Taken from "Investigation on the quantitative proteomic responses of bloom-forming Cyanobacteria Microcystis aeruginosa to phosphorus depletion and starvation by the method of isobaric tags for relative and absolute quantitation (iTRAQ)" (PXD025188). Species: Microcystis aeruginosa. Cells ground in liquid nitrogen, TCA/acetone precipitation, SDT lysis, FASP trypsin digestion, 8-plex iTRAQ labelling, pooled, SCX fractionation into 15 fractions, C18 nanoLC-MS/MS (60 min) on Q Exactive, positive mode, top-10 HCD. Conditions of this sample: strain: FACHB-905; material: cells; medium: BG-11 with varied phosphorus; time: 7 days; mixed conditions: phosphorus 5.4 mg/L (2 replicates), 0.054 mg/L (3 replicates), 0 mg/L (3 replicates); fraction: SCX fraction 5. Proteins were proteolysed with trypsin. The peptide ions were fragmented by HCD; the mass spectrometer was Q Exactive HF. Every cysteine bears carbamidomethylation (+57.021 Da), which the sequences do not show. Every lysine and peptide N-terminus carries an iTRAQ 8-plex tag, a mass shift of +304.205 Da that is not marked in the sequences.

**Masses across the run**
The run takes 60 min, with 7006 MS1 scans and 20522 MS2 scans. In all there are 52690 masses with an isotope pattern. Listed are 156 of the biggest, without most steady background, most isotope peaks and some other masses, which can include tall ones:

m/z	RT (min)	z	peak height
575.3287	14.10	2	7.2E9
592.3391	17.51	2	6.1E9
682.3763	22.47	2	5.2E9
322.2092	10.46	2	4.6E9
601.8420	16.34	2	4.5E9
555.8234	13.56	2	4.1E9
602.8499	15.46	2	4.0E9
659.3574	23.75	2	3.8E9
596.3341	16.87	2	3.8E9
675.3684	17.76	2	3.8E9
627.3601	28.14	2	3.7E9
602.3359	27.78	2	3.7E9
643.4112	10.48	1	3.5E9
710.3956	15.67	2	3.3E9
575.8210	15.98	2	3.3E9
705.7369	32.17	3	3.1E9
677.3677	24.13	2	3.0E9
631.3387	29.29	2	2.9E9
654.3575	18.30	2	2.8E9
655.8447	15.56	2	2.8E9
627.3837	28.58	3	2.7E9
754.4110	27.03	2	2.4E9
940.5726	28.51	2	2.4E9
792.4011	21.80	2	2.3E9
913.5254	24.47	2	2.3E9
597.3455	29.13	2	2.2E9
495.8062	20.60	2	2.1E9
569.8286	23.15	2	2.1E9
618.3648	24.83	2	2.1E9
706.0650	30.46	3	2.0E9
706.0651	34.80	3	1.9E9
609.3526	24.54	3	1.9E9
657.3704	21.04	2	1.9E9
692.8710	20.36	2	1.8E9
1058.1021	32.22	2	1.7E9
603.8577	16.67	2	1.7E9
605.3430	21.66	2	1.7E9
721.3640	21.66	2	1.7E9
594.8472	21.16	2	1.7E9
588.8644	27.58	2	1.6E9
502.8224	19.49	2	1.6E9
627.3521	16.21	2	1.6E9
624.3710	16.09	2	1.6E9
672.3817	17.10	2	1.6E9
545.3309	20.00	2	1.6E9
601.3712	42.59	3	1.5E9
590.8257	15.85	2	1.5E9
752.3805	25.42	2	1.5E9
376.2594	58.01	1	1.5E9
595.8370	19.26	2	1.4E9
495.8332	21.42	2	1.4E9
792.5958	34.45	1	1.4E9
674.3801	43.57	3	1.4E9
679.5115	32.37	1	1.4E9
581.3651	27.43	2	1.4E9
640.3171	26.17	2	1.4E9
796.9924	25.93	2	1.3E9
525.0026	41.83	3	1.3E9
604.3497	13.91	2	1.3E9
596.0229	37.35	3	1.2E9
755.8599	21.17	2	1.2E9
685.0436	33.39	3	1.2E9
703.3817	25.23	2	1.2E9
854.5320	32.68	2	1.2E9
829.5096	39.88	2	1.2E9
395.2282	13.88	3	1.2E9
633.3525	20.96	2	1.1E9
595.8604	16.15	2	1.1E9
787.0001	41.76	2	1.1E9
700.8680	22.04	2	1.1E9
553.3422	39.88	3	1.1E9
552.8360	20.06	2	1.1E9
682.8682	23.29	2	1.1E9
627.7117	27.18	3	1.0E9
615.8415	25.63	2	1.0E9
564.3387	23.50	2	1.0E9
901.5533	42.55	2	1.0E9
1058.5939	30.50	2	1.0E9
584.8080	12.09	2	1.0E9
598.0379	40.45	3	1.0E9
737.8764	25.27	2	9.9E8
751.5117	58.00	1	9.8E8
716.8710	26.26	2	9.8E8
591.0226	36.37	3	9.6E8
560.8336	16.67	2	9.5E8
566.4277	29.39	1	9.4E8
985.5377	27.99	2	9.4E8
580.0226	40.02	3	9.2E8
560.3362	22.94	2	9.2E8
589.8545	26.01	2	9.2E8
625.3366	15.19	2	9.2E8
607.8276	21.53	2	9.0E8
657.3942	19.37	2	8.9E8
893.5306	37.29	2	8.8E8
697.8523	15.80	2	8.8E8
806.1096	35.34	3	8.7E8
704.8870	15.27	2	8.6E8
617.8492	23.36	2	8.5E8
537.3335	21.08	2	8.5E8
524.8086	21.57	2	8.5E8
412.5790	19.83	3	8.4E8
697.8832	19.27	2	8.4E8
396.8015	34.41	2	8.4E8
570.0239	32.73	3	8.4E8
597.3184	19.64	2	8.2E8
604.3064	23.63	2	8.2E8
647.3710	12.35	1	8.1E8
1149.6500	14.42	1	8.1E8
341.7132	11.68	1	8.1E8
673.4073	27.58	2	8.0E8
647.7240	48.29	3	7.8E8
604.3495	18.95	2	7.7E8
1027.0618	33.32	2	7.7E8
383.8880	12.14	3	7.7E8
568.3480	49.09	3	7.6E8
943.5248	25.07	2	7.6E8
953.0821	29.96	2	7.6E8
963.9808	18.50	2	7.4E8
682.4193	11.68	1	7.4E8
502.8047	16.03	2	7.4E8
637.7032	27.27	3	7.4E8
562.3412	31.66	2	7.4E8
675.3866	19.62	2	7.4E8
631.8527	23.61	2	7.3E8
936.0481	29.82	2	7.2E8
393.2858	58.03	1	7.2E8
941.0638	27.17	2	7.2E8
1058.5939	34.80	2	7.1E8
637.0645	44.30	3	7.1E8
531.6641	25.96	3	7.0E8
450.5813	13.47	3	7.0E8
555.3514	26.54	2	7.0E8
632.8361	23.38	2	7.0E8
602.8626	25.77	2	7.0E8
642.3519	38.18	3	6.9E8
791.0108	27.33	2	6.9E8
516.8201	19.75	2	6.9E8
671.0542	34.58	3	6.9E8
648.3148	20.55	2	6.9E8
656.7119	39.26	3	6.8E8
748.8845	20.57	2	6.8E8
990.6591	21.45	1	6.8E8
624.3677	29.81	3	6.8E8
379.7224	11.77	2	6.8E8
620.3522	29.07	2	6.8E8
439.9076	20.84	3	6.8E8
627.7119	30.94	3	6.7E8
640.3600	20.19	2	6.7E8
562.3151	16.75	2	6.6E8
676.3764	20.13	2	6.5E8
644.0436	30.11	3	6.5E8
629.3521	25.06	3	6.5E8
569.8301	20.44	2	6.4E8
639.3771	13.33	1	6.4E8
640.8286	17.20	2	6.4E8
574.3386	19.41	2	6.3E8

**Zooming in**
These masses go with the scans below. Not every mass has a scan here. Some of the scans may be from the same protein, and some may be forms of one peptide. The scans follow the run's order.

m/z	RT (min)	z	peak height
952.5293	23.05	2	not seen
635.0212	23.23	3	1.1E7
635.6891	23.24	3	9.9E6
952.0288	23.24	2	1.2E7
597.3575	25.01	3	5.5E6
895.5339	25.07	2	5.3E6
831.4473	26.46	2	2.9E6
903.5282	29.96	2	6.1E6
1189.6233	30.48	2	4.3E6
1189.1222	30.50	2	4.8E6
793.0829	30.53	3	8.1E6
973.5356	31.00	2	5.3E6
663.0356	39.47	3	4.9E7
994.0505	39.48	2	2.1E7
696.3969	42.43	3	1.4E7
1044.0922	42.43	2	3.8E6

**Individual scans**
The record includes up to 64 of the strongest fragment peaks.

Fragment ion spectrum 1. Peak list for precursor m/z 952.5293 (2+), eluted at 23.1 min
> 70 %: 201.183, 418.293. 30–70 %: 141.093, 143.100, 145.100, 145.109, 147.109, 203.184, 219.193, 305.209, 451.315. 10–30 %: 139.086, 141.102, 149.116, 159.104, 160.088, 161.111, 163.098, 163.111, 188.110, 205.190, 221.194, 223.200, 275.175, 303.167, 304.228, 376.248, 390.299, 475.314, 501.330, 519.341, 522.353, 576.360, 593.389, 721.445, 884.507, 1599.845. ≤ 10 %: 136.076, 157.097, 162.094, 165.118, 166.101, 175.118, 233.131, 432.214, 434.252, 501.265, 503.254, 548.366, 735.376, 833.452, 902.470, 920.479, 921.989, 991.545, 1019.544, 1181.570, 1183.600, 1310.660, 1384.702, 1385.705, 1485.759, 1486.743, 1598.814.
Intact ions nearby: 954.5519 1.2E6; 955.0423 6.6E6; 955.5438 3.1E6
Likeliest peptide: ITGPCSVYGAAAK isolated at M+1
Assignment confidence: confident, 99%
Other contenders: none in contention
Protein: histidinol dehydrogenase (hisD, B0JFW3)
Interpreted peaks:
* 451.315 = y1
* 522.353 = y2
* 593.389 = y3
* 721.445 = y5
* 884.507 = y6
* 1384.702 = y11
* 1485.759 = y12
* 418.293 = b1
* 519.341 = b2
* 576.360 = b3
* 833.452 = b5
* 920.479 = b6
* 1019.544 = b7
* 1310.660 = b10
* 501.330 = b2-H2O
* 902.470 = b6-H2O
* 390.299 = a1
* 548.366 = a3
* 991.545 = a7
* 136.076 = Imm-Y
* 305.209 = whole tag
* 1385.705 = y11 isotope

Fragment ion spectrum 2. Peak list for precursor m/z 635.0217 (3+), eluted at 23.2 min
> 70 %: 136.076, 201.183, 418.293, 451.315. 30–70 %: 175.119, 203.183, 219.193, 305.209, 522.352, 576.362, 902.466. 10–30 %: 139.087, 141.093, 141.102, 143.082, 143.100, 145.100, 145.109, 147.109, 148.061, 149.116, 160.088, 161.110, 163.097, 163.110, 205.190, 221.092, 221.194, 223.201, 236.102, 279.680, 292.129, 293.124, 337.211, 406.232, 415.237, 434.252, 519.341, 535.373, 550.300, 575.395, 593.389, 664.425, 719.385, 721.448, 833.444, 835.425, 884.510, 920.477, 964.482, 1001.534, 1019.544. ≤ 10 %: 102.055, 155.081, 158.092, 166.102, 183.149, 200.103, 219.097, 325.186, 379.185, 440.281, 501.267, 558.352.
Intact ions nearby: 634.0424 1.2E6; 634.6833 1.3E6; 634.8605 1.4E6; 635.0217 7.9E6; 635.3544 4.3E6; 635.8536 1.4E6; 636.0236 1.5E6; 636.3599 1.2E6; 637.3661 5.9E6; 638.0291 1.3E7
Likeliest peptide: ITGPCSVYGAAAK
Assignment confidence: confident, 99%
Other contenders: none in contention
Protein: histidinol dehydrogenase (hisD, B0JFW3)
Interpreted peaks:
* 451.315 = y1
* 522.352 = y2
* 593.389 = y3
* 664.425 = y4
* 721.448 = y5
* 884.510 = y6
* 418.293 = b1
* 519.341 = b2
* 576.362 = b3
* 833.444 = b5
* 920.477 = b6
* 1019.544 = b7
* 558.352 = b3-H2O
* 902.466 = b6-H2O
* 1001.534 = b7-H2O
* 143.082 = internal AA
* 155.081 = internal GP
* 200.103 = internal GAA
* 221.092 = internal YG
* 292.129 = internal YGA
* 136.076 = Imm-Y
* 305.209 = whole tag

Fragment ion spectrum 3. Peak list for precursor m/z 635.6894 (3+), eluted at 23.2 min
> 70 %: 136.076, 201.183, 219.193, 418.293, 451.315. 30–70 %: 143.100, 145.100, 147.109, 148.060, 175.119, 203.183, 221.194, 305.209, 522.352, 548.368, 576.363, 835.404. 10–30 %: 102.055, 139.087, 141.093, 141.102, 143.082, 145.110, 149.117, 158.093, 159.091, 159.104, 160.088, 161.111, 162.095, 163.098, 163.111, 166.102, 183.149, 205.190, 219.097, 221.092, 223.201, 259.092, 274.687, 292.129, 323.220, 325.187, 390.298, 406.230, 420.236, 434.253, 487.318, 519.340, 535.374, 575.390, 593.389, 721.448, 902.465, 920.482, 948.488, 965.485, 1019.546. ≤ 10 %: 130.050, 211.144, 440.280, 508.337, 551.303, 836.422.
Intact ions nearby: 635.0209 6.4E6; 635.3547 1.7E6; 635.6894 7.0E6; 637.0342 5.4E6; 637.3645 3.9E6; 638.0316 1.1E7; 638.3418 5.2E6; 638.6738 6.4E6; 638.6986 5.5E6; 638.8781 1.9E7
Likeliest peptide: ITGPCSVYGAAAK isolated at M+2
Assignment confidence: confident, 99%
Other contenders: none in contention
Protein: histidinol dehydrogenase (hisD, B0JFW3)
Interpreted peaks:
* 451.315 = y1
* 522.352 = y2
* 593.389 = y3
* 721.448 = y5
* 418.293 = b1
* 519.340 = b2
* 576.363 = b3
* 920.482 = b6
* 1019.546 = b7
* 902.465 = b6-H2O
* 390.298 = a1
* 548.368 = a3
* 292.129 = internal YGA
* 136.076 = Imm-Y
* 305.209 = whole tag

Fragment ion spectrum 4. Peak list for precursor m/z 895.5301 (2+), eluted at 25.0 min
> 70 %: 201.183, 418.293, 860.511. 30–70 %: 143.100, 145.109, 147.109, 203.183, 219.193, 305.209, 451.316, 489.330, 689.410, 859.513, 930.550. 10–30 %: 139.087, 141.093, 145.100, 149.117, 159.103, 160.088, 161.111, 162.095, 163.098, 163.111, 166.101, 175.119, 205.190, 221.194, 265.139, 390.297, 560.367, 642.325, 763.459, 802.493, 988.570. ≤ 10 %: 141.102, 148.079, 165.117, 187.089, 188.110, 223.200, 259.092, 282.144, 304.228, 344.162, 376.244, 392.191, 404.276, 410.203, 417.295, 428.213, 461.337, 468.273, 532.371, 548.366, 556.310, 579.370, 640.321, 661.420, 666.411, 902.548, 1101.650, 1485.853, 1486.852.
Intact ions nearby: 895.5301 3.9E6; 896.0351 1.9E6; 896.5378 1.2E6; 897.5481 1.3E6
Likeliest peptide: LAAEIGAPPSQK
Assignment confidence: confident, 99%
Other contenders: none in contention
Protein: Beta-carotene ketolase (crtO, B0JJ20)
Interpreted peaks:
* 451.316 = y1
* 579.370 = y2
* 666.411 = y3
* 763.459 = y4
* 860.511 = y5
* 988.570 = y7
* 1101.650 = y8
* 418.293 = b1
* 489.330 = b2
* 560.367 = b3
* 689.410 = b4
* 802.493 = b5
* 859.513 = b6
* 930.550 = b7
* 390.297 = a1
* 461.337 = a2
* 532.371 = a3
* 282.144 = internal PPS
* 410.203 = internal PPSQ
* 305.209 = whole tag

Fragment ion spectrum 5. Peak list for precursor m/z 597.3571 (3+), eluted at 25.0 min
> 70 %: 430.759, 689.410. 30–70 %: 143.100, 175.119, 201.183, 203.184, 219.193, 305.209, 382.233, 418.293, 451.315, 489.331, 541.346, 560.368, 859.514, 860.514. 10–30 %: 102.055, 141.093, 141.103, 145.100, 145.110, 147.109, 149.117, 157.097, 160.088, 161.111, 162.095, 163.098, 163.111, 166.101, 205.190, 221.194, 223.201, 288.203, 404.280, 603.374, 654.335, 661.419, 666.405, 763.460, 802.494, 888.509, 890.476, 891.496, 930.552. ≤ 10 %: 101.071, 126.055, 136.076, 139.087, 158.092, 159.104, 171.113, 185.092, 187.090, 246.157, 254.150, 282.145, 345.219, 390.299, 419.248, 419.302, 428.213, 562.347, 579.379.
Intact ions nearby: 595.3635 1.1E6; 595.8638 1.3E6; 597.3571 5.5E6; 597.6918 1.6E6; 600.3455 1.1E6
The same neutral mass as scan 4, at another charge and at about the same time. The peaks in common include that scan's b5, b6, b7, y1, y2, y3, y4 and y5.
Likeliest peptide: LAAEIGAPPSQK
Assignment confidence: confident, 99%
Other contenders: none in contention
Protein: Beta-carotene ketolase (crtO, B0JJ20)
Interpreted peaks:
* 451.315 = y1
* 579.379 = y2
* 666.405 = y3
* 763.460 = y4
* 382.233 = y4++
* 860.514 = y5
* 430.759 = y5++
* 418.293 = b1
* 489.331 = b2
* 560.368 = b3
* 689.410 = b4
* 802.494 = b5
* 859.514 = b6
* 930.552 = b7
* 562.347 = y2-NH3
* 390.299 = a1
* 661.419 = a4
* 282.145 = internal PPS
* 101.071 = Imm-Q
* 102.055 = Imm-E
* 305.209 = whole tag

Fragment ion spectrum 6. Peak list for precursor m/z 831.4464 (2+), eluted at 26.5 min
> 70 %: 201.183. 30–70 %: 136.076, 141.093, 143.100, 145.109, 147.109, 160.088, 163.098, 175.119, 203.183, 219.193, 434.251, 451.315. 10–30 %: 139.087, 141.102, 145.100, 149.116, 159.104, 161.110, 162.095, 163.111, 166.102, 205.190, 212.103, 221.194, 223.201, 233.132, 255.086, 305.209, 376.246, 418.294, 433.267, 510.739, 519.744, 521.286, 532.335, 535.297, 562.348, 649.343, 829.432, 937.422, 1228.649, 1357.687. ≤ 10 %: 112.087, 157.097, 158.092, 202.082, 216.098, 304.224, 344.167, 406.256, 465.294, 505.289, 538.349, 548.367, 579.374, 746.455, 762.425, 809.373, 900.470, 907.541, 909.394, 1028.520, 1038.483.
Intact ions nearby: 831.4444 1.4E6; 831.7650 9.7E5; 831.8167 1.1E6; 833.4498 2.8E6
Likeliest peptide: ESIQAGPNSIWR
Assignment confidence: probable, 90%
Other contenders: none in contention
Protein: Threonine synthase (MAE_17060, B0JVJ4)
Interpreted peaks:
* 175.119 = y1
* 829.432 = y7
* 900.470 = y8
* 1028.520 = y9
* 1228.649 = y11
* 434.251 = b1
* 521.286 = b2
* 762.425 = b4
* 158.092 = y1-NH3
* 344.167 = y2-NH3
* 406.256 = a1
* 112.087 = Imm-R-NH3

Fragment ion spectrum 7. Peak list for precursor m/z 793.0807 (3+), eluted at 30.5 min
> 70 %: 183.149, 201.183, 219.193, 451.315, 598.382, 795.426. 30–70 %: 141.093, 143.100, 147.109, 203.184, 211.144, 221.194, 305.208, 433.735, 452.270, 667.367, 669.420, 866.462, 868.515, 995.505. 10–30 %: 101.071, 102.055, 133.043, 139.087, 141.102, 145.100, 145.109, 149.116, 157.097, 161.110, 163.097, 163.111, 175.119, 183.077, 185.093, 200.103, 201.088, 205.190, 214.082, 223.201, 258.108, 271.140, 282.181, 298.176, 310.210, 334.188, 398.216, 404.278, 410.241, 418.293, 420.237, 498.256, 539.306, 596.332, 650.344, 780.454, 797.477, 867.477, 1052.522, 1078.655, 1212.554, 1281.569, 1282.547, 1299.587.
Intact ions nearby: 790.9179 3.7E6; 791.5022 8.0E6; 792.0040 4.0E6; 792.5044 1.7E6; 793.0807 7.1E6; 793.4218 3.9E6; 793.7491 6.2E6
Likeliest peptide: FSGAQAEGCSPIAQAFK
Assignment confidence: confident, 99%
Other contenders: none in contention
Protein: Threonine synthase (MAE_17060, B0JVJ4)
Interpreted peaks:
* 451.315 = y1
* 598.382 = y2
* 669.420 = y3
* 797.477 = y4
* 868.515 = y5
* 1078.655 = y7
* 539.306 = b2
* 596.332 = b3
* 667.367 = b4
* 795.426 = b5
* 866.462 = b6
* 995.505 = b7
* 1052.522 = b8
* 1212.554 = b9
* 1299.587 = b10
* 780.454 = y4-NH3
* 1281.569 = b10-H2O
* 258.108 = internal AEG
* 271.140 = internal AQA
* 282.181 = internal PIA
* 298.176 = internal SPI
* 410.241 = internal PIAQ
* 101.071 = Imm-Q
* 102.055 = Imm-E
* 133.043 = Imm-C(cam)
* 305.208 = whole tag

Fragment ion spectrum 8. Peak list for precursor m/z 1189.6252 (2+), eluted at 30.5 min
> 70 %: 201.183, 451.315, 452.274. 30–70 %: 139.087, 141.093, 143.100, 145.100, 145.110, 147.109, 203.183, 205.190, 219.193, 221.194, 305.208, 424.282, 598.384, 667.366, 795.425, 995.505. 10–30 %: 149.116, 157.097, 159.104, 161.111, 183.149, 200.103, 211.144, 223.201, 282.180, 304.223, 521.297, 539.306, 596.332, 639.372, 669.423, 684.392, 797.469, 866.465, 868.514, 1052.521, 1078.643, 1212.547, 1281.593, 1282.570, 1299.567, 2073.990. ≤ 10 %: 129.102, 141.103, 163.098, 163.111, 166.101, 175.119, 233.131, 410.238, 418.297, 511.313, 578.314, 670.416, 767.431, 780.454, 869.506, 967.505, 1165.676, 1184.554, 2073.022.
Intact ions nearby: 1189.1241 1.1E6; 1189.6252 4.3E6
Likeliest peptide: FSGAQAEGCSPIAQAFK isolated at M+1
Assignment confidence: confident, 99%
Other contenders: none in contention
Protein: Threonine synthase (MAE_17060, B0JVJ4)
Interpreted peaks:
* 451.315 = y1
* 598.384 = y2
* 669.423 = y3
* 797.469 = y4
* 868.514 = y5
* 1078.643 = y7
* 1165.676 = y8
* 452.274 = b1
* 539.306 = b2
* 596.332 = b3
* 667.366 = b4
* 795.425 = b5
* 866.465 = b6
* 995.505 = b7
* 1052.521 = b8
* 1212.547 = b9
* 1299.567 = b10
* 780.454 = y4-NH3
* 521.297 = b2-H2O
* 578.314 = b3-H2O
* 1281.593 = b10-H2O
* 1282.570 = b10-NH3
* 424.282 = a1
* 511.313 = a2
* 639.372 = a4
* 767.431 = a5
* 967.505 = a7
* 1184.554 = a9
* 282.180 = internal PIA
* 410.238 = internal PIAQ
* 305.208 = whole tag

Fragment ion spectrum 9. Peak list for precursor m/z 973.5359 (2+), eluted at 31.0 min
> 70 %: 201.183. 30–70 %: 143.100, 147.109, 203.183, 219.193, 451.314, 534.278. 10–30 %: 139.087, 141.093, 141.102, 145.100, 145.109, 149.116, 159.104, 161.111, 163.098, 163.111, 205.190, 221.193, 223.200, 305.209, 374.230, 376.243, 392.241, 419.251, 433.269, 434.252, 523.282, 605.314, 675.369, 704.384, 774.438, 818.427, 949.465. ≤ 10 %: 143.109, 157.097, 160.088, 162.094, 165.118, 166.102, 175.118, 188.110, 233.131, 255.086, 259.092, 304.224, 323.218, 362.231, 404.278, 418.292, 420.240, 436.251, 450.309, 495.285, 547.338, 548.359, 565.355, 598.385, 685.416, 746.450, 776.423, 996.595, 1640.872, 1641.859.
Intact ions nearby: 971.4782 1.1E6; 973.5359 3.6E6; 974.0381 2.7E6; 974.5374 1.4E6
Likeliest peptide: NDAVNMPTLSFK isolated at M+1
Assignment confidence: confident, 99%
Other contenders: none in contention
Protein: Threonine synthase (MAE_17060, B0JVJ4)
Interpreted peaks:
* 451.314 = y1
* 598.385 = y2
* 685.416 = y3
* 996.595 = y6
* 419.251 = b1
* 534.278 = b2
* 605.314 = b3
* 704.384 = b4
* 818.427 = b5
* 949.465 = b6
* 305.209 = whole tag

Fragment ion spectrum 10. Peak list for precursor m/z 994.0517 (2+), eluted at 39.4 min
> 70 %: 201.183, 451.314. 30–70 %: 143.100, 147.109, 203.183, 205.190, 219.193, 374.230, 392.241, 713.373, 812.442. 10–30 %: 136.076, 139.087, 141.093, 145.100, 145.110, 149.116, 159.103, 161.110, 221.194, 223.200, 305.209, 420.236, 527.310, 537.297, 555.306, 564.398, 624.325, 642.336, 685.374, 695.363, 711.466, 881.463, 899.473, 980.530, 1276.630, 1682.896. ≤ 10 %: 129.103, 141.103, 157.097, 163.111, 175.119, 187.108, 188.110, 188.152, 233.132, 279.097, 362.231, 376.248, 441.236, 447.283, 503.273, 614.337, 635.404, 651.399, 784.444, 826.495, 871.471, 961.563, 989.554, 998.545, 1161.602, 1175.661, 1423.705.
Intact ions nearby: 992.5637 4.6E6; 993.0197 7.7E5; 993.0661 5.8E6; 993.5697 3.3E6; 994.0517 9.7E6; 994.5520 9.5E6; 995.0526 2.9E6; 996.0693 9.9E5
Likeliest peptide: SYSAVSVYDFLK
Assignment confidence: confident, 99%
Other contenders: none in contention
Protein: histidinol dehydrogenase (hisD, B0JFW3)
Interpreted peaks:
* 451.314 = y1
* 564.398 = y2
* 711.466 = y3
* 826.495 = y4
* 989.554 = y5
* 1175.661 = y7
* 392.241 = b1
* 555.306 = b2
* 642.336 = b3
* 713.373 = b4
* 812.442 = b5
* 899.473 = b6
* 998.545 = b7
* 1161.602 = b8
* 1276.630 = b9
* 1423.705 = b10
* 537.297 = b2-H2O
* 624.325 = b3-H2O
* 695.363 = b4-H2O
* 881.463 = b6-H2O
* 980.530 = b7-H2O
* 527.310 = a2
* 614.337 = a3
* 685.374 = a4
* 784.444 = a5
* 187.108 = internal VS
* 279.097 = internal YD
* 136.076 = Imm-Y
* 305.209 = whole tag

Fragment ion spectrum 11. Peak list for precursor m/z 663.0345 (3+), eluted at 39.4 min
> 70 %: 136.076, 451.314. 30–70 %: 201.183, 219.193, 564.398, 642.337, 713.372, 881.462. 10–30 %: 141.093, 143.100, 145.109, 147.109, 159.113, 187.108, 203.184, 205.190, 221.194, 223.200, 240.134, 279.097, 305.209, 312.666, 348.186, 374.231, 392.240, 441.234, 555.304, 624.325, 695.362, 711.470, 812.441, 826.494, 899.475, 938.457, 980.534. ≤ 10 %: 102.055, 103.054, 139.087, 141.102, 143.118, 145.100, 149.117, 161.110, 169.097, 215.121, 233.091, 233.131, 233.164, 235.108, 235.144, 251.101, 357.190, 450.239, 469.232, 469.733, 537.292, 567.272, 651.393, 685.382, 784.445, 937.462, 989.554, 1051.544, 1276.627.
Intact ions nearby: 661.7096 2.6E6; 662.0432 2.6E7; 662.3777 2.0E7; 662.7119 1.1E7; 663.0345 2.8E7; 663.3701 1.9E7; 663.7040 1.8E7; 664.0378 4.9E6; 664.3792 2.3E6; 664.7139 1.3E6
The same neutral mass as scan 10, at another charge and at about the same time. The peaks in common include scan 10's b5, b6, b9, y1, y2, y3, y4 and y5.
Likeliest peptide: SYSAVSVYDFLK
Assignment confidence: confident, 99%
Other contenders: none in contention
Protein: histidinol dehydrogenase (hisD, B0JFW3)
Interpreted peaks:
* 451.314 = y1
* 564.398 = y2
* 711.470 = y3
* 826.494 = y4
* 989.554 = y5
* 392.240 = b1
* 555.304 = b2
* 642.337 = b3
* 713.372 = b4
* 812.441 = b5
* 899.475 = b6
* 1276.627 = b9
* 537.292 = b2-H2O
* 624.325 = b3-H2O
* 695.362 = b4-H2O
* 881.462 = b6-H2O
* 980.534 = b7-H2O
* 685.382 = a4
* 784.445 = a5
* 159.113 = internal VS-CO
* 169.097 = internal VS-H2O
* 187.108 = internal VS
* 233.091 = internal YS-H2O
* 251.101 = internal YS
* 279.097 = internal YD
* 136.076 = Imm-Y
* 305.209 = whole tag

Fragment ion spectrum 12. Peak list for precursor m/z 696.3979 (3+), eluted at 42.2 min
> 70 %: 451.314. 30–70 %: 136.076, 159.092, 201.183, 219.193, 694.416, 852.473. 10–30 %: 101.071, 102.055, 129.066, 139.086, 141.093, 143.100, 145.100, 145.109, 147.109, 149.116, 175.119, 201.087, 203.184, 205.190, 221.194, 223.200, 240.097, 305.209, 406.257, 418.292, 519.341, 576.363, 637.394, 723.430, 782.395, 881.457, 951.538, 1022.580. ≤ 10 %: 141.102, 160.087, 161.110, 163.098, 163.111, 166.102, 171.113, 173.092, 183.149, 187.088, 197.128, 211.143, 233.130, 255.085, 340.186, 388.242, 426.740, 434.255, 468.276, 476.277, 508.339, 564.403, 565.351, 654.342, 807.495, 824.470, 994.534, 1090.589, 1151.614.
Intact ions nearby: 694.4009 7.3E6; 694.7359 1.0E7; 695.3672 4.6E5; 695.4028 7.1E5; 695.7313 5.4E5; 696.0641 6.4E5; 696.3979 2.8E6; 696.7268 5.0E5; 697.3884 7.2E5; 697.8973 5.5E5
Likeliest peptide: TLGFEVAEQLGWK isolated at M+1
Assignment confidence: confident, 99%
Other contenders: none in contention
Protein: Threonine synthase (MAE_17060, B0JVJ4)
Interpreted peaks:
* 451.314 = y1
* 637.394 = y2
* 694.416 = y3
* 807.495 = y4
* 468.276 = y5++
* 406.257 = b1
* 519.341 = b2
* 576.363 = b3
* 723.430 = b4
* 852.473 = b5
* 951.538 = b6
* 1022.580 = b7
* 1151.614 = b8
* 824.470 = a5
* 101.071 = Imm-Q
* 102.055 = Imm-E
* 159.092 = Imm-W
* 305.209 = whole tag

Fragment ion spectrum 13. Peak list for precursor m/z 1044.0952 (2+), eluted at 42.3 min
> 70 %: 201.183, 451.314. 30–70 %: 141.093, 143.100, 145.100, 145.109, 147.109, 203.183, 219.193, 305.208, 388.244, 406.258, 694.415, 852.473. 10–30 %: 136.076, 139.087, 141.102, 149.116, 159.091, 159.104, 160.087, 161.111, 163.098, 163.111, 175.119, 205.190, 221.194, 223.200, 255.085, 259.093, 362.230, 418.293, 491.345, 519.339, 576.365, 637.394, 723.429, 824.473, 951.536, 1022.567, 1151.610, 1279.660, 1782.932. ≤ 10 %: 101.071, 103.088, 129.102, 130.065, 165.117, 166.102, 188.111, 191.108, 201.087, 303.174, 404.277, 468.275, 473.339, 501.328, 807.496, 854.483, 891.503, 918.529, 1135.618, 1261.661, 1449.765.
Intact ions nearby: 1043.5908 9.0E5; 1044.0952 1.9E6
Likeliest peptide: TLGFEVAEQLGWK isolated at M+1
Assignment confidence: confident, 99%
Other contenders: none in contention
Protein: Threonine synthase (MAE_17060, B0JVJ4)
Interpreted peaks:
* 451.314 = y1
* 637.394 = y2
* 694.415 = y3
* 807.496 = y4
* 1135.618 = y7
* 406.258 = b1
* 519.339 = b2
* 576.365 = b3
* 723.429 = b4
* 852.473 = b5
* 951.536 = b6
* 1022.567 = b7
* 1151.610 = b8
* 1279.660 = b9
* 1449.765 = b11
* 918.529 = y5-NH3
* 501.328 = b2-H2O
* 1261.661 = b9-H2O
* 491.345 = a2
* 824.473 = a5
* 101.071 = Imm-Q
* 159.091 = Imm-W
* 305.208 = whole tag

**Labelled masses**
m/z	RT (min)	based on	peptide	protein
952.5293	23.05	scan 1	ITGPCSVYGAAAK isolated at M+1	hisD
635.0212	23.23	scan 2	ITGPCSVYGAAAK	hisD
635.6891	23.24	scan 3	ITGPCSVYGAAAK isolated at M+2	hisD
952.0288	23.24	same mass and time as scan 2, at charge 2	ITGPCSVYGAAAK	hisD
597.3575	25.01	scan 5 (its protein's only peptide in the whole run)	LAAEIGAPPSQK	crtO (rests on one peptide)
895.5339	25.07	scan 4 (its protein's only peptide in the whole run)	LAAEIGAPPSQK	crtO (rests on one peptide)
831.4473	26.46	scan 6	ESIQAGPNSIWR	Threonine synthase (B0JVJ4)
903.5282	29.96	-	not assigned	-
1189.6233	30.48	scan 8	FSGAQAEGCSPIAQAFK isolated at M+1	Threonine synthase (B0JVJ4)
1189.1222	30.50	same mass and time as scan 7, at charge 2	FSGAQAEGCSPIAQAFK	Threonine synthase (B0JVJ4)
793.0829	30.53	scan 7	FSGAQAEGCSPIAQAFK	Threonine synthase (B0JVJ4)
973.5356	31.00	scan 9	NDAVNMPTLSFK isolated at M+1	Threonine synthase (B0JVJ4)
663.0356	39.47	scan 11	SYSAVSVYDFLK	hisD
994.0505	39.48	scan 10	SYSAVSVYDFLK	hisD
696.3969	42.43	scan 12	TLGFEVAEQLGWK isolated at M+1	Threonine synthase (B0JVJ4)
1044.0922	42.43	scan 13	TLGFEVAEQLGWK isolated at M+1	Threonine synthase (B0JVJ4)

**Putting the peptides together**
- Scans 1, 2, 3, 10 and 11: 2 peptides of histidinol dehydrogenase (hisD, B0JFW3). These scans cover residues 210-222 and 381-392 of its 434 residues.
- Scans 6, 7, 8, 9, 12 and 13: 4 peptides of Threonine synthase (MAE_17060, B0JVJ4). These scans cover residues 59-70, 111-122, 227-239 and 277-293 of its 434 residues.